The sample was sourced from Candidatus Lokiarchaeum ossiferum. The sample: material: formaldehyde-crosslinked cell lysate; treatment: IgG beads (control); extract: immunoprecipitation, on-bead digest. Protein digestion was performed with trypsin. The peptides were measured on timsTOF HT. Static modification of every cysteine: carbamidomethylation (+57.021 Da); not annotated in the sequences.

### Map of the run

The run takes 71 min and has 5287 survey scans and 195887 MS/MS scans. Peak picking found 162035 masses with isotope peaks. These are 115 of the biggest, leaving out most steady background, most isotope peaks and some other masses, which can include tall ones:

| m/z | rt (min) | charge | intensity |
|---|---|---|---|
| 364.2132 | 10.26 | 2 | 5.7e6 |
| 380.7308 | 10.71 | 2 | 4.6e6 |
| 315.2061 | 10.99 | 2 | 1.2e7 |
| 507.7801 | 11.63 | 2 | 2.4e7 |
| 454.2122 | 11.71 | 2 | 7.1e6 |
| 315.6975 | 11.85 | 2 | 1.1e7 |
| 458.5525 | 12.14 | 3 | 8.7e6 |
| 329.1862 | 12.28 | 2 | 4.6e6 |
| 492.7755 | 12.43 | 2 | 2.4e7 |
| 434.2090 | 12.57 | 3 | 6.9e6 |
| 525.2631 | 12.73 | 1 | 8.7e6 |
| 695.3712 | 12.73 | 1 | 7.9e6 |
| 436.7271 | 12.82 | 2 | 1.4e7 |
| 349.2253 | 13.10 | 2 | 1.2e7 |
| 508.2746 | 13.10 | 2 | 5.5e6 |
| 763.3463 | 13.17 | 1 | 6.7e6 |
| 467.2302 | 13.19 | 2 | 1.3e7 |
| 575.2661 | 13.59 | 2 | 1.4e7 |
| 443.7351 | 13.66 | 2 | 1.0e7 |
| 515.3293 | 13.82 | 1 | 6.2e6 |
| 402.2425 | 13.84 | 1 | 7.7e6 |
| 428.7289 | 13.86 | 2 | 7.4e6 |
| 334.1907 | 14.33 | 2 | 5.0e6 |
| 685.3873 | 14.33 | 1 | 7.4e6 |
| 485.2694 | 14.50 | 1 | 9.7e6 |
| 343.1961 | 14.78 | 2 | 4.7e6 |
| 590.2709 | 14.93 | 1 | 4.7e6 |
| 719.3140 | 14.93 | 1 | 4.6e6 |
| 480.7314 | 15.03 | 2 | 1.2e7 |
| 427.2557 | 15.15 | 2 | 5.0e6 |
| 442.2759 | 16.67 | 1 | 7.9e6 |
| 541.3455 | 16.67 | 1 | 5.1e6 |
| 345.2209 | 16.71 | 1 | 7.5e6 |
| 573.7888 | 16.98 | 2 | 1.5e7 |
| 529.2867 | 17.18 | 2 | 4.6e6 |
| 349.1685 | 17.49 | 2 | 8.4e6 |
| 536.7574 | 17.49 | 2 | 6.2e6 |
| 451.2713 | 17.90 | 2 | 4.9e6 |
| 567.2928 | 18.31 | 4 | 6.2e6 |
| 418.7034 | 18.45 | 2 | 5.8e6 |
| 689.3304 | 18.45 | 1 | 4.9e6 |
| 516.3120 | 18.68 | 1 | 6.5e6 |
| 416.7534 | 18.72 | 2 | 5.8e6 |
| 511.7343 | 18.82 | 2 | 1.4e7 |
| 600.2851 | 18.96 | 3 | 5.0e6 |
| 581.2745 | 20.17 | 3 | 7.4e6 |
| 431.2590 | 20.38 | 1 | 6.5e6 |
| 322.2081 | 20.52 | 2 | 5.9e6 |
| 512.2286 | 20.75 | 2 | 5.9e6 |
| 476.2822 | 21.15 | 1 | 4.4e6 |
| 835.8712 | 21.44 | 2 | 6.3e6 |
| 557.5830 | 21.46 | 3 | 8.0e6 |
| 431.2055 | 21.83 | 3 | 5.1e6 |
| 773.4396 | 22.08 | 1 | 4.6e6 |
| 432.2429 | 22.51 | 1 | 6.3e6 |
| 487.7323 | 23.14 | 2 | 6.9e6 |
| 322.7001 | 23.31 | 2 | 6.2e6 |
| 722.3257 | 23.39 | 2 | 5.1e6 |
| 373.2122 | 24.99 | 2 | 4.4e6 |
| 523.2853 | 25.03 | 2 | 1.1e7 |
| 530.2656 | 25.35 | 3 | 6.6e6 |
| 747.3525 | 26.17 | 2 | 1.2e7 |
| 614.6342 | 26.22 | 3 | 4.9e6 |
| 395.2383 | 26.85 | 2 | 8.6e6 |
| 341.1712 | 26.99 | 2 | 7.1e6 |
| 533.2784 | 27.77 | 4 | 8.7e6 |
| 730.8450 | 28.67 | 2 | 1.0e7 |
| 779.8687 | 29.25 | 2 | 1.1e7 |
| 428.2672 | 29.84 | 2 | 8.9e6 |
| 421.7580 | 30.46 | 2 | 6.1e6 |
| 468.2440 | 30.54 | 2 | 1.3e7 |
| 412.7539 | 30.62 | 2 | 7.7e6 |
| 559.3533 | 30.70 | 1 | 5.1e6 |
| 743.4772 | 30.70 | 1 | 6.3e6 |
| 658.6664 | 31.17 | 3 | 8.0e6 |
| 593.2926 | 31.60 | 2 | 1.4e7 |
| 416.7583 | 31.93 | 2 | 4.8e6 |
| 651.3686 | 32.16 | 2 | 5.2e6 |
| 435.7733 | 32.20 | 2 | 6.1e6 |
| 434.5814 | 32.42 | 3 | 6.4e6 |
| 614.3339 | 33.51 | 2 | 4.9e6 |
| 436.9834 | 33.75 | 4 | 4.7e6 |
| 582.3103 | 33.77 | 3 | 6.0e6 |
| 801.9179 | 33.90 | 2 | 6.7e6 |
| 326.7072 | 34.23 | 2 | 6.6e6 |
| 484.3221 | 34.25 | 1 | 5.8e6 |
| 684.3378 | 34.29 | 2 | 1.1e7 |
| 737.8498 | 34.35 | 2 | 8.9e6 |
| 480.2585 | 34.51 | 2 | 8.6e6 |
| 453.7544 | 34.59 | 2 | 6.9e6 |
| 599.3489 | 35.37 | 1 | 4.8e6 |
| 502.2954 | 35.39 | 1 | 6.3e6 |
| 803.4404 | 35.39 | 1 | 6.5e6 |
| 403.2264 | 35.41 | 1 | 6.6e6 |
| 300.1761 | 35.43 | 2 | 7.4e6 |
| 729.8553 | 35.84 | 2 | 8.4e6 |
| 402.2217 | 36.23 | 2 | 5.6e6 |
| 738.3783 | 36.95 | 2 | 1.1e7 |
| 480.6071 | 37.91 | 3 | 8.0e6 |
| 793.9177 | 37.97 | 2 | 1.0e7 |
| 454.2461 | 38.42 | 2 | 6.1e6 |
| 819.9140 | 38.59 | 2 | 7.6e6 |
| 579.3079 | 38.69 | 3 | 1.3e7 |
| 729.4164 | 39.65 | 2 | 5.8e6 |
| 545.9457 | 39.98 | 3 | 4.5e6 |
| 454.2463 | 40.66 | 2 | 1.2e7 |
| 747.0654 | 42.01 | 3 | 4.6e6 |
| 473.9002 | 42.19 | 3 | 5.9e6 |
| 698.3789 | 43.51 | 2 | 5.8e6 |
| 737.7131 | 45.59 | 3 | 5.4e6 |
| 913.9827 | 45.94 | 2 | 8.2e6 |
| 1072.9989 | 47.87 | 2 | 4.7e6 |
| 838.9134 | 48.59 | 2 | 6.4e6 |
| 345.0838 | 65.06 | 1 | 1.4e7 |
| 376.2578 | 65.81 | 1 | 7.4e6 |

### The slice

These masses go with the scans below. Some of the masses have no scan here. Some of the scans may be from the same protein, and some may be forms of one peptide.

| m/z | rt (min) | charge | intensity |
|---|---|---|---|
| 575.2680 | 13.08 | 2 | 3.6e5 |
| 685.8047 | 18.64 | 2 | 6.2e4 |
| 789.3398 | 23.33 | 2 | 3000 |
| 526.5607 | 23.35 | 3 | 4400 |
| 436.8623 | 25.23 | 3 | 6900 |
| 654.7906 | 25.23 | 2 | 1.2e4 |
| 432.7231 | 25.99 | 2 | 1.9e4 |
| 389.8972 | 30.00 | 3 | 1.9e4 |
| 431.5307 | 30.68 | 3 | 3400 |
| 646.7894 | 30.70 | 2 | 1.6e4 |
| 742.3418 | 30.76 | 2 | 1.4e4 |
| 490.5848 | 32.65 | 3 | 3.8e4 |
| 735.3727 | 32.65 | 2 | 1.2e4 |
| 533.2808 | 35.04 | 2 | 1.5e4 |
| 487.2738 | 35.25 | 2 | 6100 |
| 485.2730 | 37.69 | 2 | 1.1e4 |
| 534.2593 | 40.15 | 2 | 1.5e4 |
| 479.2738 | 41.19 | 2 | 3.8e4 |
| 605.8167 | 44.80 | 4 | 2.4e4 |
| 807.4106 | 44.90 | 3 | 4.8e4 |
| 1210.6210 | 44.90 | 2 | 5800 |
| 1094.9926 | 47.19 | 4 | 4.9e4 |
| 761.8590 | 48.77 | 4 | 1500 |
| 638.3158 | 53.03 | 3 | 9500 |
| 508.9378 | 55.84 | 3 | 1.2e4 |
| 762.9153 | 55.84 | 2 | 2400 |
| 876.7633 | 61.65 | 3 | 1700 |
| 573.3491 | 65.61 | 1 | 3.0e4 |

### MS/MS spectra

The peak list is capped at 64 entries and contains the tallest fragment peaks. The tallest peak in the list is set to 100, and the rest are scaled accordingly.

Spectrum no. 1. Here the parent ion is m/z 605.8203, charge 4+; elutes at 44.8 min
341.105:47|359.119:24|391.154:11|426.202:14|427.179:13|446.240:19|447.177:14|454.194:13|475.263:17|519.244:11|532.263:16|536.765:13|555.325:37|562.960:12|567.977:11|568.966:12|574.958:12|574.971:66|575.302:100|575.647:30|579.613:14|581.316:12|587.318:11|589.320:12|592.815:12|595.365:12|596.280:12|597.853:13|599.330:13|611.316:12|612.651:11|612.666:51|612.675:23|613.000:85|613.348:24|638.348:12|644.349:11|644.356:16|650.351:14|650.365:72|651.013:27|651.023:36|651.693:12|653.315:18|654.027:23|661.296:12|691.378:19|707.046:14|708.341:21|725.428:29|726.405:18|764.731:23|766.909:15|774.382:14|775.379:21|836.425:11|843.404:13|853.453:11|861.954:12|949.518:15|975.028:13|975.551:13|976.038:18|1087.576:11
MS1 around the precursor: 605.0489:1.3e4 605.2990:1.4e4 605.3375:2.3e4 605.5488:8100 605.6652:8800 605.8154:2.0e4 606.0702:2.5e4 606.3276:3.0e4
Suggested sequence: EDNLLIPRDEYLSHGIHIGTK
Estimated confidence: high
Alternative assignments: -
Protein: Small ribosomal subunit protein uS2 (rps2, A0ABY6I038)
Explained peaks: y15 3+ M+1 at 575.302; y16 3+ M+1 at 613.000; y17 3+ at 650.365; y15 3+ at 574.971; y16 3+ at 612.666; b3-H2O at 341.105; y5 at 555.325; y7 at 725.428; b3 at 359.119; y11 2+ at 613.348; y9 2+ at 475.263; y9 at 949.518; int(PRDEYL) at 774.382; y17 2+ at 975.028; b4-H2O at 454.194; int(PRDEY) at 661.296; y15 2+ at 861.954; y15-NH3 2+ at 853.453

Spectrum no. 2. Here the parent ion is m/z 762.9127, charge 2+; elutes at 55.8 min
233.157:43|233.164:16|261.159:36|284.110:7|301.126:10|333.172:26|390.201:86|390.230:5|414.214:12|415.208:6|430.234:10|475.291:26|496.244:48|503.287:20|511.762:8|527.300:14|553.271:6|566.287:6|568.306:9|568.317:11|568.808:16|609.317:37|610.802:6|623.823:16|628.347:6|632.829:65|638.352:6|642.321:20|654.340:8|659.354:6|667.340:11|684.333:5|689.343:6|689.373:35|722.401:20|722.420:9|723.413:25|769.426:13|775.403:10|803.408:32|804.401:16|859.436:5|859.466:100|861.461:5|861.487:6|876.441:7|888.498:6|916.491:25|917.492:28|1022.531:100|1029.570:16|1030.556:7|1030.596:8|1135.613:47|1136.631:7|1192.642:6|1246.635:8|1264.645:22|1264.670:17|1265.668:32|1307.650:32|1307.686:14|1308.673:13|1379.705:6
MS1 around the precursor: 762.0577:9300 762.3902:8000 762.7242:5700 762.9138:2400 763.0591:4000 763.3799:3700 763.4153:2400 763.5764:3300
Suggested sequence: FLEIYHLIYDAK
Estimated confidence: very high
Alternative assignments: -
Protein: Xaa-Pro dipeptidase (NEF87_002979, A0ABY6HW64)
Explained peaks: y7 at 859.466; y8 at 1022.531; b3 at 390.201; y10 2+ at 632.829; y4 at 496.244; y9 at 1135.613; y5 at 609.317; b2 at 261.159; y11 2+ at 689.373; b10 at 1307.650; b6 at 803.408; b7 M+1 at 917.492; y3 at 333.172; a4 at 475.291; b7 at 916.491; y10 at 1264.645; b4 at 503.287; y6 at 722.401; a2 at 233.164; y10-H2O 2+ at 623.823; b8 at 1029.570; int(IYHL) at 527.300; int(IYH) at 414.214; y7 2+ at 430.234; y9 2+ at 568.306; y10-H2O at 1246.635; b10 2+ at 654.340; y8 2+ at 511.762; a7 at 888.498; b9 at 1192.642

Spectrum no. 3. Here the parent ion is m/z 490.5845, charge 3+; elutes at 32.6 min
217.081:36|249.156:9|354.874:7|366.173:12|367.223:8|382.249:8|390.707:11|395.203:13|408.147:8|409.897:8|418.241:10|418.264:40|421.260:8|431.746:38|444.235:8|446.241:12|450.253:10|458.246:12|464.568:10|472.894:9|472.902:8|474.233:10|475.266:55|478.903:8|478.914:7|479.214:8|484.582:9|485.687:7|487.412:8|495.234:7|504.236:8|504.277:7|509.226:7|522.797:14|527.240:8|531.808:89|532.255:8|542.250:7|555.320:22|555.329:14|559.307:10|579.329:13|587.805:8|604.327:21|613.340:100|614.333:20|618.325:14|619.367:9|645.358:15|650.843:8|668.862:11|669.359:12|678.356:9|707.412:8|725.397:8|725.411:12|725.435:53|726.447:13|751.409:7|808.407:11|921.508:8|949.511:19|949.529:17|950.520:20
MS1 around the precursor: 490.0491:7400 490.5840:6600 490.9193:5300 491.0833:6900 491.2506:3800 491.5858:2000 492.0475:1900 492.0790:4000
Relative to scan 1, this peptide measures about 950.52 Da lighter. The peaks in common include that scan's y5, y7, y9, y9 2+ and y11 2+.
Suggested sequence: DEYLSHGIHIGTK
Estimated confidence: very high
Alternative assignments: -
Protein: Small ribosomal subunit protein uS2 (rps2, A0ABY6I038)
Explained peaks: y11 2+ at 613.340; y10 2+ at 531.808; y9 2+ at 475.266; y7 at 725.435; y4 at 418.264; y8 2+ at 431.746; a2 at 217.081; y11-H2O 2+ at 604.327; y9 at 949.529; y5 at 555.329; y10-H2O 2+ at 522.797; int(LSHG) at 395.203; y12-NH3 2+ at 669.359; y12-H2O 2+ at 668.862; prec-H2O 3+ at 484.582; b3 at 408.147; int(GIHI) at 421.260; y7-H2O at 707.412; y10 3+ at 354.874

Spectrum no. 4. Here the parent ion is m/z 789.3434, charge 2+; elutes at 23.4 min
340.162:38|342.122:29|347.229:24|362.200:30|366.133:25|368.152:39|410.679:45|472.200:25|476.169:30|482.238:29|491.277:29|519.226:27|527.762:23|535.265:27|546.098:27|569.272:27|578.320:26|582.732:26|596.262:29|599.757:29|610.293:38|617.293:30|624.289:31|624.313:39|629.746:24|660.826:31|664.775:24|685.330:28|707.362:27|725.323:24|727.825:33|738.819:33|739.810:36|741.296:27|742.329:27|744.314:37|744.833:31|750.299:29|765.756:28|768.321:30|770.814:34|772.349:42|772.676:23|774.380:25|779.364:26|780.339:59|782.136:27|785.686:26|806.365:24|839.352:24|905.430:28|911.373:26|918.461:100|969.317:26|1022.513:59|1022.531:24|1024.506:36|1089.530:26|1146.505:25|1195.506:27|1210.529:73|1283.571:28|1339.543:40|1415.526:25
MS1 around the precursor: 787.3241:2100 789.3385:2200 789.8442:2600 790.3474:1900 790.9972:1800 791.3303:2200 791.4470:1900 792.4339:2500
Suggested sequence: THEIDQDDFDSQK
Estimated confidence: very high
Alternative assignments: -
Protein: Zinc-ribbon domain-containing protein (NEF87_002746, A0ABY6HSR3)
Explained peaks: y10 at 1210.529; prec-H2O 2+ at 780.339; y11 at 1339.543; b3 at 368.152; a3 at 340.162; y12 2+ at 738.819; y5 at 624.289; y3 at 362.200; b5 at 596.262; b7 at 839.352

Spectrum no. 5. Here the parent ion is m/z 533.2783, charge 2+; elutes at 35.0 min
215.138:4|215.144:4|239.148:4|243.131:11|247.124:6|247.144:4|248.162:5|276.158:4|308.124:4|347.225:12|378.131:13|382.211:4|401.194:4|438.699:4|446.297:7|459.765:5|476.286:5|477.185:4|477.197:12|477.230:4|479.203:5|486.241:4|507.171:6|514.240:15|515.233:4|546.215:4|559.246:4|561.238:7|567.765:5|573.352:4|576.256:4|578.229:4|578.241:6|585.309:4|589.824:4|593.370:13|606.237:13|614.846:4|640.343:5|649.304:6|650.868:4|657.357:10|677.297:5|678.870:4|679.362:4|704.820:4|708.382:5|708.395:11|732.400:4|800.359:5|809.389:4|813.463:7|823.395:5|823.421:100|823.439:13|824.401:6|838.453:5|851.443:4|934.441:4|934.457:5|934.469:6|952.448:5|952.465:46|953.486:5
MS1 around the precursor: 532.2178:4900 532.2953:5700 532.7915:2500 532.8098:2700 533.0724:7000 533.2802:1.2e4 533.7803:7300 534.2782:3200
Suggested sequence: LEDDFVVTK
Estimated confidence: very high
Alternative assignments: -
Protein: Xaa-Pro dipeptidase (NEF87_002979, A0ABY6HW64)
Explained peaks: y7 at 823.421; y8 at 952.465; y5 at 593.370; int(DDF) at 378.131; y3 at 347.225; int(DDFV) at 477.197; y6 at 708.395; b2 at 243.131; y4 at 446.297; int(EDDF) at 507.171; y2 at 248.162; y8-H2O at 934.457; a2 at 215.138; int(FV) at 247.144

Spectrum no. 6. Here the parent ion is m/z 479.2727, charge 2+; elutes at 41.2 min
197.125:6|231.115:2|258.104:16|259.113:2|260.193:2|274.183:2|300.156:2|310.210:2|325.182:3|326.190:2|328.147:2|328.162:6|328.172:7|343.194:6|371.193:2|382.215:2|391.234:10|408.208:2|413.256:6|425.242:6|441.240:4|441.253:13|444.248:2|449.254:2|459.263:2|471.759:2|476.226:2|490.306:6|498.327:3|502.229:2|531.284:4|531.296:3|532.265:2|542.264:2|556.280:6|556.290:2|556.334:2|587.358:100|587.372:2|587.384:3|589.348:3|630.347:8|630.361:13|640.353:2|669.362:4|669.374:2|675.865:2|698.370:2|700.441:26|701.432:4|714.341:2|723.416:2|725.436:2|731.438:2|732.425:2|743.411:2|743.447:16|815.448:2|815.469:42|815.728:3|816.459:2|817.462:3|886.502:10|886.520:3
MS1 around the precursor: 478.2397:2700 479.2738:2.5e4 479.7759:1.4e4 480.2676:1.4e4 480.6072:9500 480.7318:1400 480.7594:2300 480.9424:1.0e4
Suggested sequence: AADIPVMLK
Estimated confidence: very high
Alternative assignments: -
Protein: Xaa-Pro dipeptidase (NEF87_002979, A0ABY6HW64)
Explained peaks: y5 at 587.358; y7 at 815.469; y6 at 700.441; b3 at 258.104; int(IPVM) at 441.253; y8 at 886.502; y3 at 391.234; a4 at 343.194; y4 at 490.306; b4 at 371.193; y2 at 260.193; int(ADI) at 300.156; int(IPV) at 310.210; int(VM) at 231.115

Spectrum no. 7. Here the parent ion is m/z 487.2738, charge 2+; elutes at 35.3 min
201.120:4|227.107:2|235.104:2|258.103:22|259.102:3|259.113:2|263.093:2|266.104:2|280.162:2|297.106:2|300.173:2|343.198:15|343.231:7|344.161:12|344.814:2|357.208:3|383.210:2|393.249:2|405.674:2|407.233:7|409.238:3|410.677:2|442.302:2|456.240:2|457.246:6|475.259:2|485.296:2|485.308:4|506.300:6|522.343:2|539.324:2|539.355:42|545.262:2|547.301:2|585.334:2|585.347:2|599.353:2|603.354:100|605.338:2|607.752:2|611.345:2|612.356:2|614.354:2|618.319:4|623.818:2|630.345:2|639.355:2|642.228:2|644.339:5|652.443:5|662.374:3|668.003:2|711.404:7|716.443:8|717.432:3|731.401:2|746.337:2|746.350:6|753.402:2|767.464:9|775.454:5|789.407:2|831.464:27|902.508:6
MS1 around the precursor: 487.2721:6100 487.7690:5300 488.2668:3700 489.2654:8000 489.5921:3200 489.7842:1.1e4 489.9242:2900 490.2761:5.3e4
Relative to scan 6, this peptide measures about 16.00 Da heavier. Moved by the same mass: that scan's y3 to 407.233, y4 to 506.300, y5 to 603.354, y6 to 716.443, y7 to 831.464.
Suggested sequence: AADIPVM[Oxidation]LK
Estimated confidence: very high
Alternative assignments: -
Protein: Xaa-Pro dipeptidase (NEF87_002979, A0ABY6HW64)
Explained peaks: y5 at 603.354; y5-CH4SO at 539.355; y7 at 831.464; y7-CH4SO at 767.464; y6 at 716.443; y3 at 407.233; y3-CH4SO at 343.231; y8 at 902.508; y4 at 506.300; int(IPVM[Oxidation]) at 457.246; y6-CH4SO at 652.443; y4-CH4SO at 442.302

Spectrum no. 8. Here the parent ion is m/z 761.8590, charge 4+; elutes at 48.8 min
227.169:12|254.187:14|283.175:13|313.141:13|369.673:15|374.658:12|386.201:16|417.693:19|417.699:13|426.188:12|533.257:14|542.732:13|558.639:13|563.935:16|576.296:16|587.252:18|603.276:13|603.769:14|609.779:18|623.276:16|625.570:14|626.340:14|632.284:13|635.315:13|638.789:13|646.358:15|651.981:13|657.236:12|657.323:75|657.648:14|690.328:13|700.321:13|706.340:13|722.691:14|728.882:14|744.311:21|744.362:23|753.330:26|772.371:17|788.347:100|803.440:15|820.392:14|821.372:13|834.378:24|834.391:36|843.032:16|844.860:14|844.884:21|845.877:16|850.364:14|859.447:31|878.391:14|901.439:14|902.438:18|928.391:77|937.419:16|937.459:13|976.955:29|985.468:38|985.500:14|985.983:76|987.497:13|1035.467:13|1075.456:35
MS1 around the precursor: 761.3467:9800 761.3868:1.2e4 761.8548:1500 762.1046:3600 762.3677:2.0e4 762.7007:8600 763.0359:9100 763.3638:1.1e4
Suggested sequence: YMQYGEVGFPAIIANNANAADPHHGGSDK
Estimated confidence: high
Alternative assignments: -
Protein: Xaa-Pro dipeptidase (NEF87_002979, A0ABY6HW64)
Explained peaks: y16 2+ at 788.347; b8 at 928.391; y20 3+ at 657.323; y20 2+ at 985.468; y8 at 834.391; b9 at 1075.456; y20-NH3 2+ at 976.955; y17 2+ at 844.884; y15-NH3 2+ at 744.311; y25 3+ at 820.392; y18 2+ at 901.439; y21 3+ at 706.340; y12 2+ at 603.276; y13 2+ at 638.789; y8 2+ at 417.699; y13 3+ at 426.188

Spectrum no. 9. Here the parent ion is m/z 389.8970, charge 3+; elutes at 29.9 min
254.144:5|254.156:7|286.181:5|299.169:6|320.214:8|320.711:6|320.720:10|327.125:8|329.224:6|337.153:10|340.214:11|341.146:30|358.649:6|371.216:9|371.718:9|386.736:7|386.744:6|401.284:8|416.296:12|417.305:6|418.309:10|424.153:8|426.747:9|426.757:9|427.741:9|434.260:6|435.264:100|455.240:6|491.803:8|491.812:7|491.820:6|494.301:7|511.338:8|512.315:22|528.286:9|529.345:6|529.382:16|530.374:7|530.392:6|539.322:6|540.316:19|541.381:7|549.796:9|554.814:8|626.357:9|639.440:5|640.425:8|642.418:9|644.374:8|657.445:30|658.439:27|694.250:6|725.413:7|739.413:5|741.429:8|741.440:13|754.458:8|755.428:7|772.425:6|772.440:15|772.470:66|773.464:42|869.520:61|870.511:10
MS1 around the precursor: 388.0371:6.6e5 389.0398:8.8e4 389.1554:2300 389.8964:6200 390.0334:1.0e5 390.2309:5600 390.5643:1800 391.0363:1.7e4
Suggested sequence: ANIPDQIIRK
Estimated confidence: very high
Alternative assignments: -
Protein: Xaa-Pro dipeptidase (NEF87_002979, A0ABY6HW64)
Explained peaks: y7 2+ at 435.264; y6 at 772.470; y7 at 869.520; y5 at 657.445; int(PDQ) at 341.146; y9-NH3 2+ at 540.316; y4 at 529.382; y3 at 416.296; y7-NH3 2+ at 426.747; y5-NH3 at 640.425; int(QIIR) at 511.338; y6-H2O at 754.458; y8 2+ at 491.803; y6-NH3 at 755.428; y6 2+ at 386.736; b3 at 299.169; y5 2+ at 329.224; y5-NH3 2+ at 320.711

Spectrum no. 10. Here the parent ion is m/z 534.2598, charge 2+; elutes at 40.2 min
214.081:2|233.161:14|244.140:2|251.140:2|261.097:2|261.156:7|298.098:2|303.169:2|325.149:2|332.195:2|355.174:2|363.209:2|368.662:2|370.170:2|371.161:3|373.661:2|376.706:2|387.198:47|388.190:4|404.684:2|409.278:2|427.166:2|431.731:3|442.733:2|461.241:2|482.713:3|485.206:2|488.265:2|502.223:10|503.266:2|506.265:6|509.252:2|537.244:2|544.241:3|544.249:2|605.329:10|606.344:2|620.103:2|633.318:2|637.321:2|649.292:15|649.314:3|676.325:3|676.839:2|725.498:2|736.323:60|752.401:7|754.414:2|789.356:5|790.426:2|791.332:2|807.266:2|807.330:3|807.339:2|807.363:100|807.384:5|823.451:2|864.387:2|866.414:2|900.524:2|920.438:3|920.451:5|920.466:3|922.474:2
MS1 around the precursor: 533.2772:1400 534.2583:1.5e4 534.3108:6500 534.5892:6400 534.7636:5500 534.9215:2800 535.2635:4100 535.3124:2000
Suggested sequence: FLASFDPDR
Estimated confidence: very high
Alternative assignments: -
Protein: Small ribosomal subunit protein uS2 (rps2, A0ABY6I038)
Explained peaks: y7 at 807.363; y6 at 736.323; y3 at 387.198; y5 at 649.292; a2 at 233.161; y4 at 502.223; b2 at 261.156; y8 at 920.451; y7-H2O at 789.356; b3 at 332.195; y6 2+ at 368.662; y3-NH3 at 370.170; y5 2+ at 325.149

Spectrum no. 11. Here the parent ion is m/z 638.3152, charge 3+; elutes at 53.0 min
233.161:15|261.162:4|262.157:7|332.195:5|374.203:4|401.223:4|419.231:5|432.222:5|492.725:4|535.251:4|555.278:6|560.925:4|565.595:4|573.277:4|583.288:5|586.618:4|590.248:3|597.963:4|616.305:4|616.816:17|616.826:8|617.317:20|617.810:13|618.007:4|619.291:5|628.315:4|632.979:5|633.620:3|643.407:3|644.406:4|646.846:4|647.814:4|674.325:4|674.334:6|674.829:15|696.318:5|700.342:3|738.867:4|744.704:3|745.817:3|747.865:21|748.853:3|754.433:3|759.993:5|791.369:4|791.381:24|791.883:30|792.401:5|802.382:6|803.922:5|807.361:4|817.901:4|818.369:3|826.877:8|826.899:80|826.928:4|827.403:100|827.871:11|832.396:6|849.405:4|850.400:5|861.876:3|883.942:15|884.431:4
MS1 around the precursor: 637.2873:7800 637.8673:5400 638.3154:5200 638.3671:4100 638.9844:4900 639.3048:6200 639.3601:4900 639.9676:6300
Against scan 10, the neutral mass is about 845.42 Da heavier. Recurring here: scan 10's b2 and b3. Moved by the same mass, divided by the ion's charge: that scan's y5 2+ to 747.865 (y12 2+ here), y6 2+ to 791.381 (y13 2+ here).
Suggested sequence: FLASFDPDRIMVCSVR
Estimated confidence: high
Alternative assignments: -
Protein: Small ribosomal subunit protein uS2 (rps2, A0ABY6I038)
Explained peaks: y14 2+ M+1 at 827.403; y14 2+ at 826.899; y13 2+ M+1 at 791.883; y13 2+ at 791.381; y12 2+ at 747.865; y10 2+ M+1 at 617.317; y10 2+ at 616.816; a2 at 233.161; b3 at 332.195; b4 at 419.231; b10-NH3 2+ at 573.277; b2 at 261.162; y14-H2O 2+ at 817.901; b4-H2O at 401.223; y12-H2O 2+ at 738.867; y11 2+ at 674.325

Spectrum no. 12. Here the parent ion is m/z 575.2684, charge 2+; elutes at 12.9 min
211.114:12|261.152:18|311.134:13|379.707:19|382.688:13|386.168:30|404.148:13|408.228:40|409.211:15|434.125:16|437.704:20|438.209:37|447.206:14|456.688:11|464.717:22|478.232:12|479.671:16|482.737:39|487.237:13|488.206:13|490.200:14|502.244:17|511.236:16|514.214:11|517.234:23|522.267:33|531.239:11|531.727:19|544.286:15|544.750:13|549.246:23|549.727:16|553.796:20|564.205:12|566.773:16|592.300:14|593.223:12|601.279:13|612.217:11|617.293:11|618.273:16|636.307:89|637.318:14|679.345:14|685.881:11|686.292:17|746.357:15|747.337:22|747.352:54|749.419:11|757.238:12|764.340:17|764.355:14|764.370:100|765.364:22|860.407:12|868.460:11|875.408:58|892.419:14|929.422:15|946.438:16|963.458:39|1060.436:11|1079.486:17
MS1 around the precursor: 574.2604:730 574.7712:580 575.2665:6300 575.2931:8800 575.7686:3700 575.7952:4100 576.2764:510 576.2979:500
Suggested sequence: ADAQQNNFNK
Estimated confidence: moderate
Alternative assignments: -
Explained peaks: y6 at 764.370; y5 at 636.307; y7-NH3 at 875.408; y3 at 408.228; y8 at 963.458; y7-NH3 2+ at 438.209; y4 at 522.267; b4 at 386.168; y6-NH3 at 747.337; y2 at 261.152; y8-NH3 at 946.438; y7 at 892.419; int(NNFN) at 490.200; y6 2+ at 382.688; y9-NH3 2+ at 531.239

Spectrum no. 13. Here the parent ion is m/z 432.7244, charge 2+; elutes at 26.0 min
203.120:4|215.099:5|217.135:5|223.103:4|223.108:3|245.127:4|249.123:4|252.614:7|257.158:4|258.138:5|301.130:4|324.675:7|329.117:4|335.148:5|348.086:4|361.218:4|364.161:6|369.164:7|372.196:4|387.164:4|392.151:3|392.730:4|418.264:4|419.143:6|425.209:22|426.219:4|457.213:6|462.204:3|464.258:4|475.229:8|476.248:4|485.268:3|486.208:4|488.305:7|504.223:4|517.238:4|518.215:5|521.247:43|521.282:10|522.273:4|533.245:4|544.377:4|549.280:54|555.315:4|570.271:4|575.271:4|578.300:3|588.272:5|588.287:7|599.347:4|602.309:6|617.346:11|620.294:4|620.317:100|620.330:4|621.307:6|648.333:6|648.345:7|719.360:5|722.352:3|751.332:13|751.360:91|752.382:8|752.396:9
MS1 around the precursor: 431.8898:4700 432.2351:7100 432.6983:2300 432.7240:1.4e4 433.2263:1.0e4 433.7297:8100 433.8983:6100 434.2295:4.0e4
Suggested sequence: IMVCSVR
Estimated confidence: low
Alternative assignments: -
Protein: Small ribosomal subunit protein uS2 (rps2, A0ABY6I038), if the peptide is right
Explained peaks: y5 at 620.317; y6 at 751.360; y4 at 521.247; y4-NH3 2+ at 252.614; y5-H2O at 602.309; a2 at 217.135; y3 at 361.218; b2 at 245.127; b4 at 504.223; y2-NH3 at 257.158

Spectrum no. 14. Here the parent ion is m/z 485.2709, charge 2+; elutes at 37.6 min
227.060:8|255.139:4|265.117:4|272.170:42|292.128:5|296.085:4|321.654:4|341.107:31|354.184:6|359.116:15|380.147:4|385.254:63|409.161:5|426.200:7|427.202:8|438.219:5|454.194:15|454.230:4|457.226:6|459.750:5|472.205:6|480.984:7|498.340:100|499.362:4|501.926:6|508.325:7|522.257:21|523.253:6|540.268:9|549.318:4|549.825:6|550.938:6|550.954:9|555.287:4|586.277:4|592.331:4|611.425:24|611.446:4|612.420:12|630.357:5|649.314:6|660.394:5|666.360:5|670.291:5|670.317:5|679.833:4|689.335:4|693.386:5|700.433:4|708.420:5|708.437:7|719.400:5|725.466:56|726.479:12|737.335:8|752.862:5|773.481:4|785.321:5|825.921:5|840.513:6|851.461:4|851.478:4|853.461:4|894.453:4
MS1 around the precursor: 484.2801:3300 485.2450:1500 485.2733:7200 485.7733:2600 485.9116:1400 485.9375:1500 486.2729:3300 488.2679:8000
Suggested sequence: EDNLLIPR
Estimated confidence: very high
Alternative assignments: -
Protein: Small ribosomal subunit protein uS2 (rps2, A0ABY6I038)
Explained peaks: y4 at 498.340; y3 at 385.254; y6 at 725.466; y2 at 272.170; b3-H2O at 341.107; y5 at 611.425; b4-H2O at 454.194; b3 at 359.116; y6-NH3 at 708.437; b4 at 472.205

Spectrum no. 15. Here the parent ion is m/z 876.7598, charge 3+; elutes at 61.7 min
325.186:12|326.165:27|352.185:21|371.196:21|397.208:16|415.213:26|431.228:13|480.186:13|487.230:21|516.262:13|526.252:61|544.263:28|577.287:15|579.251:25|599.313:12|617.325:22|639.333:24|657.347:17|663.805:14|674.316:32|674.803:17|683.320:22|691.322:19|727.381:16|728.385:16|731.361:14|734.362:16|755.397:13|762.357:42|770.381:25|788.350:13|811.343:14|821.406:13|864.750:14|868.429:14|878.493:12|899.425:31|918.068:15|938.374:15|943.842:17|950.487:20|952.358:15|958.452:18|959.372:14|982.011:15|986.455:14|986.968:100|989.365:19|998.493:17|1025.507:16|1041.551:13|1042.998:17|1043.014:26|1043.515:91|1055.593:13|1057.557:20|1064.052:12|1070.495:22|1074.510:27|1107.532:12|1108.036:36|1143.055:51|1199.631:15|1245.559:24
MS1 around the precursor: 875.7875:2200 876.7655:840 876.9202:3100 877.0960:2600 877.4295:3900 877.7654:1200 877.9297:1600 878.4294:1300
Suggested sequence: ETLAEIGADAWLISCVEGNDIHSK
Estimated confidence: high
Alternative assignments: -
Protein: Xaa-Pro dipeptidase (NEF87_002979, A0ABY6HW64)
Explained peaks: b5-H2O at 526.252; y21 2+ at 1143.055; y8 at 899.425; b5 at 544.263; b3-H2O at 326.165; y19 2+ at 1043.014; b4 at 415.213; y7 at 770.381; b6-H2O at 639.333; y11 at 1245.559; int(AEIG) at 371.196; b6 at 657.347; y9 at 998.493; b4-H2O at 397.208; y18 2+ at 986.455; y20 2+ at 1107.532; y5 at 599.313

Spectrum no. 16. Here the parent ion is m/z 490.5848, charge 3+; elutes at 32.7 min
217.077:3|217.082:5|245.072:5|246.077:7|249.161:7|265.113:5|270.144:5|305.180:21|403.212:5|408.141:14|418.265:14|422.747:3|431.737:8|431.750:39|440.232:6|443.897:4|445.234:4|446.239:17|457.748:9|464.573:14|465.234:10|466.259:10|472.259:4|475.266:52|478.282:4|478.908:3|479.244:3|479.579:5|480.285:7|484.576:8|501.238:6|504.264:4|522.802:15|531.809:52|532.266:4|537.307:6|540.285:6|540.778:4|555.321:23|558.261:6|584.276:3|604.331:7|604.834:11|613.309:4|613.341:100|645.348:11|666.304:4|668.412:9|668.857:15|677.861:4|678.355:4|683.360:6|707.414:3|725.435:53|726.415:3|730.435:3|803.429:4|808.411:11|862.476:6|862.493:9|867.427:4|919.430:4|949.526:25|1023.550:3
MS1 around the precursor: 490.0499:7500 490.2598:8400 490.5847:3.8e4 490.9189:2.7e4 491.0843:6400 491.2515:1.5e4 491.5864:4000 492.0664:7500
The same precursor as scan 3 and at about the same time. Shared peaks include scan 3's y4, y5, y7, y8 2+, y9, y9 2+, y10 2+ and y11 2+.
Suggested sequence: DEYLSHGIHIGTK
Estimated confidence: very high
Alternative assignments: -
Protein: Small ribosomal subunit protein uS2 (rps2, A0ABY6I038)
Explained peaks: y11 2+ at 613.341; y7 at 725.435; y10 2+ at 531.809; y9 2+ at 475.266; y8 2+ at 431.750; y9 at 949.526; y5 at 555.321; y3 at 305.180; y12-H2O 2+ at 668.857; y10-H2O 2+ at 522.802; y4 at 418.265; b3 at 408.141; y9-H2O 2+ at 466.259; y8 at 862.493; y6 at 668.412; y11-H2O 2+ at 604.331; a2 at 217.082; int(HGIH) at 445.234; y12 2+ at 677.861; y8-H2O 2+ at 422.747

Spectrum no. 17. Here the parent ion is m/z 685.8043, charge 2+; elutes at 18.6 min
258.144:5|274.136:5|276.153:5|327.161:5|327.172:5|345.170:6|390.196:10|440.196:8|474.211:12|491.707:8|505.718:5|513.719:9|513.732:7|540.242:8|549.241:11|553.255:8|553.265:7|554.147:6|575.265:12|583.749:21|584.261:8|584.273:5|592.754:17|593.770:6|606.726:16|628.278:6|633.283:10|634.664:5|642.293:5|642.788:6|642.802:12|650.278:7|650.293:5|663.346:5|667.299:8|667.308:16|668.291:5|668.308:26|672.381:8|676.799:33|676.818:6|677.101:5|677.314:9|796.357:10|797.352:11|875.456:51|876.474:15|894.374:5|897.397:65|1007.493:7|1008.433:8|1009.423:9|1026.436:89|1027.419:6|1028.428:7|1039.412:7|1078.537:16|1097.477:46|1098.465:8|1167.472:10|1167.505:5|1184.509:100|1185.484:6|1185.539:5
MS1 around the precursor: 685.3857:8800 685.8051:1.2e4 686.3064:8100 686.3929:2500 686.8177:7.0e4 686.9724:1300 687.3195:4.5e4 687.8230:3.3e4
Suggested sequence: SVSAETENYNEK
Estimated confidence: very high
Alternative assignments: -
Protein: Small ribosomal subunit protein uS2 (rps2, A0ABY6I038)
Explained peaks: y10 at 1184.509; y8 at 1026.436; y7 at 897.397; y9 at 1097.477; prec-H2O 2+ at 676.799; y10-H2O 2+ at 583.749; y10 2+ at 592.754; y5 at 667.308; b5 at 474.211; b6 at 575.265; y9 2+ at 549.241; y10-NH3 at 1167.472; y6 at 796.357; y11-H2O 2+ at 633.283; y3 at 390.196; y8 2+ at 513.719; y8-NH3 at 1009.423; y8-H2O at 1008.433; y7-H2O 2+ at 440.196; y9-H2O 2+ at 540.242; y5-NH3 at 650.278; y4 at 553.265; b4 at 345.170; b3 at 274.136; b4-H2O at 327.161; y2 at 276.153; y11 2+ at 642.293; y2-H2O at 258.144

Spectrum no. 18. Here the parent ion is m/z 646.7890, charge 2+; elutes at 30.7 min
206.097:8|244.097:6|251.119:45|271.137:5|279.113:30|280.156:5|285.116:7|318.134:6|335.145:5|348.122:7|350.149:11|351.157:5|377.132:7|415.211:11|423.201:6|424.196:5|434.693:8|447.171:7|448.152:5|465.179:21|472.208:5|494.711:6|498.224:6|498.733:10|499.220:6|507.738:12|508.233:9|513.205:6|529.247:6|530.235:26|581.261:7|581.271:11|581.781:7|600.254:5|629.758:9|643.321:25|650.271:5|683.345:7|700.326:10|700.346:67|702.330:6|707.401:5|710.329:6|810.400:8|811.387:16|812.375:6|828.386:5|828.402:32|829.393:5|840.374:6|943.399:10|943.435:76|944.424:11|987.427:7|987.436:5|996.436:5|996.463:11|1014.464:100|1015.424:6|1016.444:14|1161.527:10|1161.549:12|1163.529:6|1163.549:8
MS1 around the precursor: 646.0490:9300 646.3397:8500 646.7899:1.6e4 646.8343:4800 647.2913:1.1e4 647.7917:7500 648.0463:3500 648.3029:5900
Suggested sequence: MFADQGIDHMK
Estimated confidence: very high
Alternative assignments: -
Protein: Xaa-Pro dipeptidase (NEF87_002979, A0ABY6HW64)
Explained peaks: y9 at 1014.464; y8 at 943.435; y6 at 700.346; a2 at 251.119; y7 at 828.402; b2 at 279.113; y4 at 530.235; y5 at 643.321; b4 at 465.179; y7-NH3 at 811.387; y9 2+ at 507.738; y3 at 415.211; y9-H2O at 996.463; b3 at 350.149; y10 2+ at 581.271; y9-H2O 2+ at 498.733; y10 at 1161.527; y7-H2O at 810.400; b4-H2O at 447.171; b9-H2O 2+ at 499.220; y4-NH3 at 513.205; b9 at 1015.424; b6 at 650.271; a9 at 987.436

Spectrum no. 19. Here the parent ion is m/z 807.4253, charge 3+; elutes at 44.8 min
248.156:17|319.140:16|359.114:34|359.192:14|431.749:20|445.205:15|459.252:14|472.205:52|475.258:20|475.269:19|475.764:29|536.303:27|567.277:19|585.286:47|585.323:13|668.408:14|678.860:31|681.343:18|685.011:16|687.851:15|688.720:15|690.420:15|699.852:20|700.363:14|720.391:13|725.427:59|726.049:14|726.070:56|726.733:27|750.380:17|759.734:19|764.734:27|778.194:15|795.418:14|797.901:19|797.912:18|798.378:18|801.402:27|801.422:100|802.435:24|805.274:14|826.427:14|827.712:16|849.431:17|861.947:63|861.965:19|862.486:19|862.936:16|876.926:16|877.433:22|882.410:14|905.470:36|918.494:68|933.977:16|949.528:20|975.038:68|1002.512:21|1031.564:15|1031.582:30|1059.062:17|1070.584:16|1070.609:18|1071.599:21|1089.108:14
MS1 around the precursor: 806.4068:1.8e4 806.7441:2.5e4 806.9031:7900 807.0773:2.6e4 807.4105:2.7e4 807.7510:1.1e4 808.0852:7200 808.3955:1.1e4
Same neutral mass as scan 1, in a different charge state and at about the same time. The peaks in common include scan 1's b3, y7, y9, y9 2+, y15 2+ and y17 2+.
Suggested sequence: EDNLLIPRDEYLSHGIHIGTK
Estimated confidence: very high
Alternative assignments: -
Protein: Small ribosomal subunit protein uS2 (rps2, A0ABY6I038)
Explained peaks: prec-H2O 3+ at 801.422; y17 2+ at 975.038; y16 2+ at 918.494; y15 2+ at 861.947; y7 at 725.427; y19 3+ at 726.070; b4 at 472.205; b5 at 585.286; b3 at 359.114; y18 2+ at 1031.582; b15 2+ M+1 at 877.433; y9 at 949.528; y8 2+ at 431.749; b5-H2O at 567.277; y9 2+ at 475.269; y8 at 862.486; b6-NH3 at 681.343; y2 at 248.156; b15 2+ at 876.926; b7 at 795.418; y6 at 668.408

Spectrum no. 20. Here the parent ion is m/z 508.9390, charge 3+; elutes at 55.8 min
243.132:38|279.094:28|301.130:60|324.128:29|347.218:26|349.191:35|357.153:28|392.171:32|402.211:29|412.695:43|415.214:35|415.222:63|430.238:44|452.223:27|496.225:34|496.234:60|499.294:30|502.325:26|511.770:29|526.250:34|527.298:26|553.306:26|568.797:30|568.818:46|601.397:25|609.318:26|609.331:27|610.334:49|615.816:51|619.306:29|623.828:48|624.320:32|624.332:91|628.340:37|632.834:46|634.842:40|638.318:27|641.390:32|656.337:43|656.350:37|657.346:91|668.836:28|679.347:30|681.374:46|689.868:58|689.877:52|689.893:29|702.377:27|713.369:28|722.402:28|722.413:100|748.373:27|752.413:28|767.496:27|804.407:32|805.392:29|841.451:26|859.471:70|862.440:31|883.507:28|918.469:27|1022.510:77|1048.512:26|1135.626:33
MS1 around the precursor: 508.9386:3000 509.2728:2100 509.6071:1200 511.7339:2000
The same neutral mass as scan 2, in a different charge state and at about the same time. Shared peaks include scan 2's y4, y5, y6, y7, y7 2+, y8 2+, y9 and y10 2+.
Suggested sequence: FLEIYHLIYDAK
Estimated confidence: very high
Alternative assignments: -
Protein: Xaa-Pro dipeptidase (NEF87_002979, A0ABY6HW64)
Explained peaks: y6 at 722.413; y7 at 859.471; y4 at 496.234; b11 2+ at 689.868; y10-H2O 2+ at 623.828; y10 2+ at 632.834; y7 2+ at 430.238; y9 at 1135.626; y10-NH3 2+ at 624.320; y8 2+ at 511.770; b6 2+ at 402.211; y7-H2O at 841.451; int(IYHL) at 527.298; y5 at 609.318

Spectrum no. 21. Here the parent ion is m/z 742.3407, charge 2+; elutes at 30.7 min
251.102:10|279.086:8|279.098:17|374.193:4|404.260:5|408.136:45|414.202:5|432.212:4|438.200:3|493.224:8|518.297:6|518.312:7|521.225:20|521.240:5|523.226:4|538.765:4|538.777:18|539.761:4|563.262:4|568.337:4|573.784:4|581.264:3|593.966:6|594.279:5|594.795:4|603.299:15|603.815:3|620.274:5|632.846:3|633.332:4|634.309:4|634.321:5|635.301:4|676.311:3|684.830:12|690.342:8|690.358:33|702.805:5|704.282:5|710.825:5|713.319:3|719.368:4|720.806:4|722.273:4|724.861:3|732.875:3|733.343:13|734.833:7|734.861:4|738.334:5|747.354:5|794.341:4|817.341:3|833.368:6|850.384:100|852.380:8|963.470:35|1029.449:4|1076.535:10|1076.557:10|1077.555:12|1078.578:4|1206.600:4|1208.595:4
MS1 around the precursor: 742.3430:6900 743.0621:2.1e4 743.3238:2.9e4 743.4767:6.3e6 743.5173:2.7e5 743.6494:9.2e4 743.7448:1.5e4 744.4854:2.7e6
Suggested sequence: N[Deamidated]YELLCGDNTRK
Estimated confidence: very high
Alternative assignments: -
Protein: Serotransferrin (TF, Q29443, Bos taurus), a common contaminant
Explained peaks: y7 at 850.384; b3 at 408.136; y8 at 963.470; y6 at 690.358; b4 at 521.225; y9 2+ at 538.777; b2 at 279.098; y10 2+ at 603.299; prec-H2O 2+ at 733.343; y9 M+1 at 1077.555; y11 2+ at 684.830; y9 at 1076.557; a2 at 251.102; y4 at 518.312; y7-NH3 at 833.368; y3 at 404.260; y10-NH3 2+ at 594.795; b5 at 634.309; y5 at 633.332; b6 at 794.341; y11-NH3 2+ at 676.311

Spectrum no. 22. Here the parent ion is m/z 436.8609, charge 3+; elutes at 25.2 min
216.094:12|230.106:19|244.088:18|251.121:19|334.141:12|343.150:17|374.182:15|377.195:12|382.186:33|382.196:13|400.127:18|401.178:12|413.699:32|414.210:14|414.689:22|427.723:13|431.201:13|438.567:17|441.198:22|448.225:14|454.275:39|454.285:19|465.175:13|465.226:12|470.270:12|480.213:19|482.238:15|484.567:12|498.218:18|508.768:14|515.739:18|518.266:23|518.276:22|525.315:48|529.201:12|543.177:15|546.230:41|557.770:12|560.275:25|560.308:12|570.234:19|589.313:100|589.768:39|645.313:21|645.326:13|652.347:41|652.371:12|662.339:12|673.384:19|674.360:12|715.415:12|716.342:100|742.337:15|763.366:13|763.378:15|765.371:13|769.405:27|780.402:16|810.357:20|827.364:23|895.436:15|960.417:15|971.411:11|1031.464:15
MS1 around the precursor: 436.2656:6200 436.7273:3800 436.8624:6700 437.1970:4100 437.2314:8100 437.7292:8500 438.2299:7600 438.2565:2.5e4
Relative to scan 18, this peptide measures about 16.00 Da heavier. Shared peaks include scan 18's b4. Moved by the same mass, divided by the ion's charge: that scan's y3 to 431.201, y4 to 546.230, y6 to 716.342, y9 2+ to 515.739.
Suggested sequence: MFADQGIDHM[Oxidation]K
Estimated confidence: very high
Alternative assignments: -
Protein: Xaa-Pro dipeptidase (NEF87_002979, A0ABY6HW64)
Explained peaks: y6 at 716.342; y4 at 546.230; y7-H2O 2+ at 413.699; y7-NH3 at 827.364; y8 2+ at 480.213; a2 at 251.121; y9 2+ at 515.739; int(DHM[Oxidation]) at 400.127; y3 at 431.201; b4 at 465.175; y4-NH3 at 529.201

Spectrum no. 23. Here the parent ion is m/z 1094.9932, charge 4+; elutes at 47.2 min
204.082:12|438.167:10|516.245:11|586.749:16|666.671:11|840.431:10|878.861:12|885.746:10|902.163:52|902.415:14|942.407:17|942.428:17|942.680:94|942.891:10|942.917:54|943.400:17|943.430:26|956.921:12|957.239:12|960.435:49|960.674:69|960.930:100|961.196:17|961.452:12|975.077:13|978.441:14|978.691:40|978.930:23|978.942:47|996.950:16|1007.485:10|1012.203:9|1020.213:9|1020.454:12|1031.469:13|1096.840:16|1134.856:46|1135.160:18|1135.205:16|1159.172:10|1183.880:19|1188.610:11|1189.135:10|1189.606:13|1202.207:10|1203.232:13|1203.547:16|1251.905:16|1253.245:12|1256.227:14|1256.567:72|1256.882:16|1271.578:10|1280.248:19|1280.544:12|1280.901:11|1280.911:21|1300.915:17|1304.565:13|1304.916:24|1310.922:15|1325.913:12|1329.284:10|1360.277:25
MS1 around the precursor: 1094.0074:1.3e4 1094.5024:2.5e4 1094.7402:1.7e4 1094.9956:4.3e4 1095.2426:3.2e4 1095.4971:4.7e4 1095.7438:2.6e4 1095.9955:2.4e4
Suggested sequence: no confident match

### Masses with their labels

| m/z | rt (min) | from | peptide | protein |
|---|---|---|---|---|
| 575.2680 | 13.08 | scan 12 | ADAQQNNFNK (uncertain) | - |
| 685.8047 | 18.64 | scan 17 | SVSAETENYNEK | rps2 |
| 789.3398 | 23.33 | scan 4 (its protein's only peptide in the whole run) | THEIDQDDFDSQK | Zinc-ribbon domain-containing protein (A0ABY6HSR3) (rests on one peptide) |
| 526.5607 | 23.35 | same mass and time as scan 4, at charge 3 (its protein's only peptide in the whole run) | THEIDQDDFDSQK | Zinc-ribbon domain-containing protein (A0ABY6HSR3) (rests on one peptide) |
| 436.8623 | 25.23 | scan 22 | MFADQGIDHM[Oxidation]K | Xaa-Pro dipeptidase (A0ABY6HW64) |
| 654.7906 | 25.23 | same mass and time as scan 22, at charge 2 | MFADQGIDHM[Oxidation]K | Xaa-Pro dipeptidase (A0ABY6HW64) |
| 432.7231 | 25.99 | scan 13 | IMVCSVR (only a guess) | rps2, if the peptide is right |
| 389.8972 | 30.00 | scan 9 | ANIPDQIIRK | Xaa-Pro dipeptidase (A0ABY6HW64) |
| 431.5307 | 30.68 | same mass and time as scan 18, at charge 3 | MFADQGIDHMK | Xaa-Pro dipeptidase (A0ABY6HW64) |
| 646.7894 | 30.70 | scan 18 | MFADQGIDHMK | Xaa-Pro dipeptidase (A0ABY6HW64) |
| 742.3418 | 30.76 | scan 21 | N[Deamidated]YELLCGDNTRK | TF of Bos taurus, a contaminant |
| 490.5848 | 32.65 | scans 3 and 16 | DEYLSHGIHIGTK | rps2 |
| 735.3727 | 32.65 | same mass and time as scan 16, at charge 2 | DEYLSHGIHIGTK | rps2 |
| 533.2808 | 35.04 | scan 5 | LEDDFVVTK | Xaa-Pro dipeptidase (A0ABY6HW64) |
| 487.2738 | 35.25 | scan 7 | AADIPVM[Oxidation]LK | Xaa-Pro dipeptidase (A0ABY6HW64) |
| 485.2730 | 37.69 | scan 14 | EDNLLIPR | rps2 |
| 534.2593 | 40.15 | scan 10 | FLASFDPDR | rps2 |
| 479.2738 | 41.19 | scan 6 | AADIPVMLK | Xaa-Pro dipeptidase (A0ABY6HW64) |
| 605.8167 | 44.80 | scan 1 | EDNLLIPRDEYLSHGIHIGTK | rps2 |
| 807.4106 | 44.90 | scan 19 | EDNLLIPRDEYLSHGIHIGTK | rps2 |
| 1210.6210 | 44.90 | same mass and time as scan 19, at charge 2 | EDNLLIPRDEYLSHGIHIGTK | rps2 |
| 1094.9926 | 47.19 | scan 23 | unlabelled | - |
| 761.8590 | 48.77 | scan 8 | YMQYGEVGFPAIIANNANAADPHHGGSDK | Xaa-Pro dipeptidase (A0ABY6HW64) |
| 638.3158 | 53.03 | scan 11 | FLASFDPDRIMVCSVR | rps2 |
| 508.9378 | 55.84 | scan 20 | FLEIYHLIYDAK | Xaa-Pro dipeptidase (A0ABY6HW64) |
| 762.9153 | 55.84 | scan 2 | FLEIYHLIYDAK | Xaa-Pro dipeptidase (A0ABY6HW64) |
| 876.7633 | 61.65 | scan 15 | ETLAEIGADAWLISCVEGNDIHSK | Xaa-Pro dipeptidase (A0ABY6HW64) |
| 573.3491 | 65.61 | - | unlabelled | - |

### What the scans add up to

- Scans 1, 3, 10, 11, 14, 16, 17 and 19: 6 peptides of Small ribosomal subunit protein uS2 (rps2, A0ABY6I038). These scans cover residues 34-54, 90-105 and 234-245 of its 252 residues. Scan 13 may belong here too.
- Scans 2, 5, 6, 7, 8, 9, 15, 18, 20 and 22: 7 peptides of Xaa-Pro dipeptidase (NEF87_002979, A0ABY6HW64). These scans cover residues 9-32, 84-92, 194-222, 258-269, 282-302 and 355-363 of its 379 residues.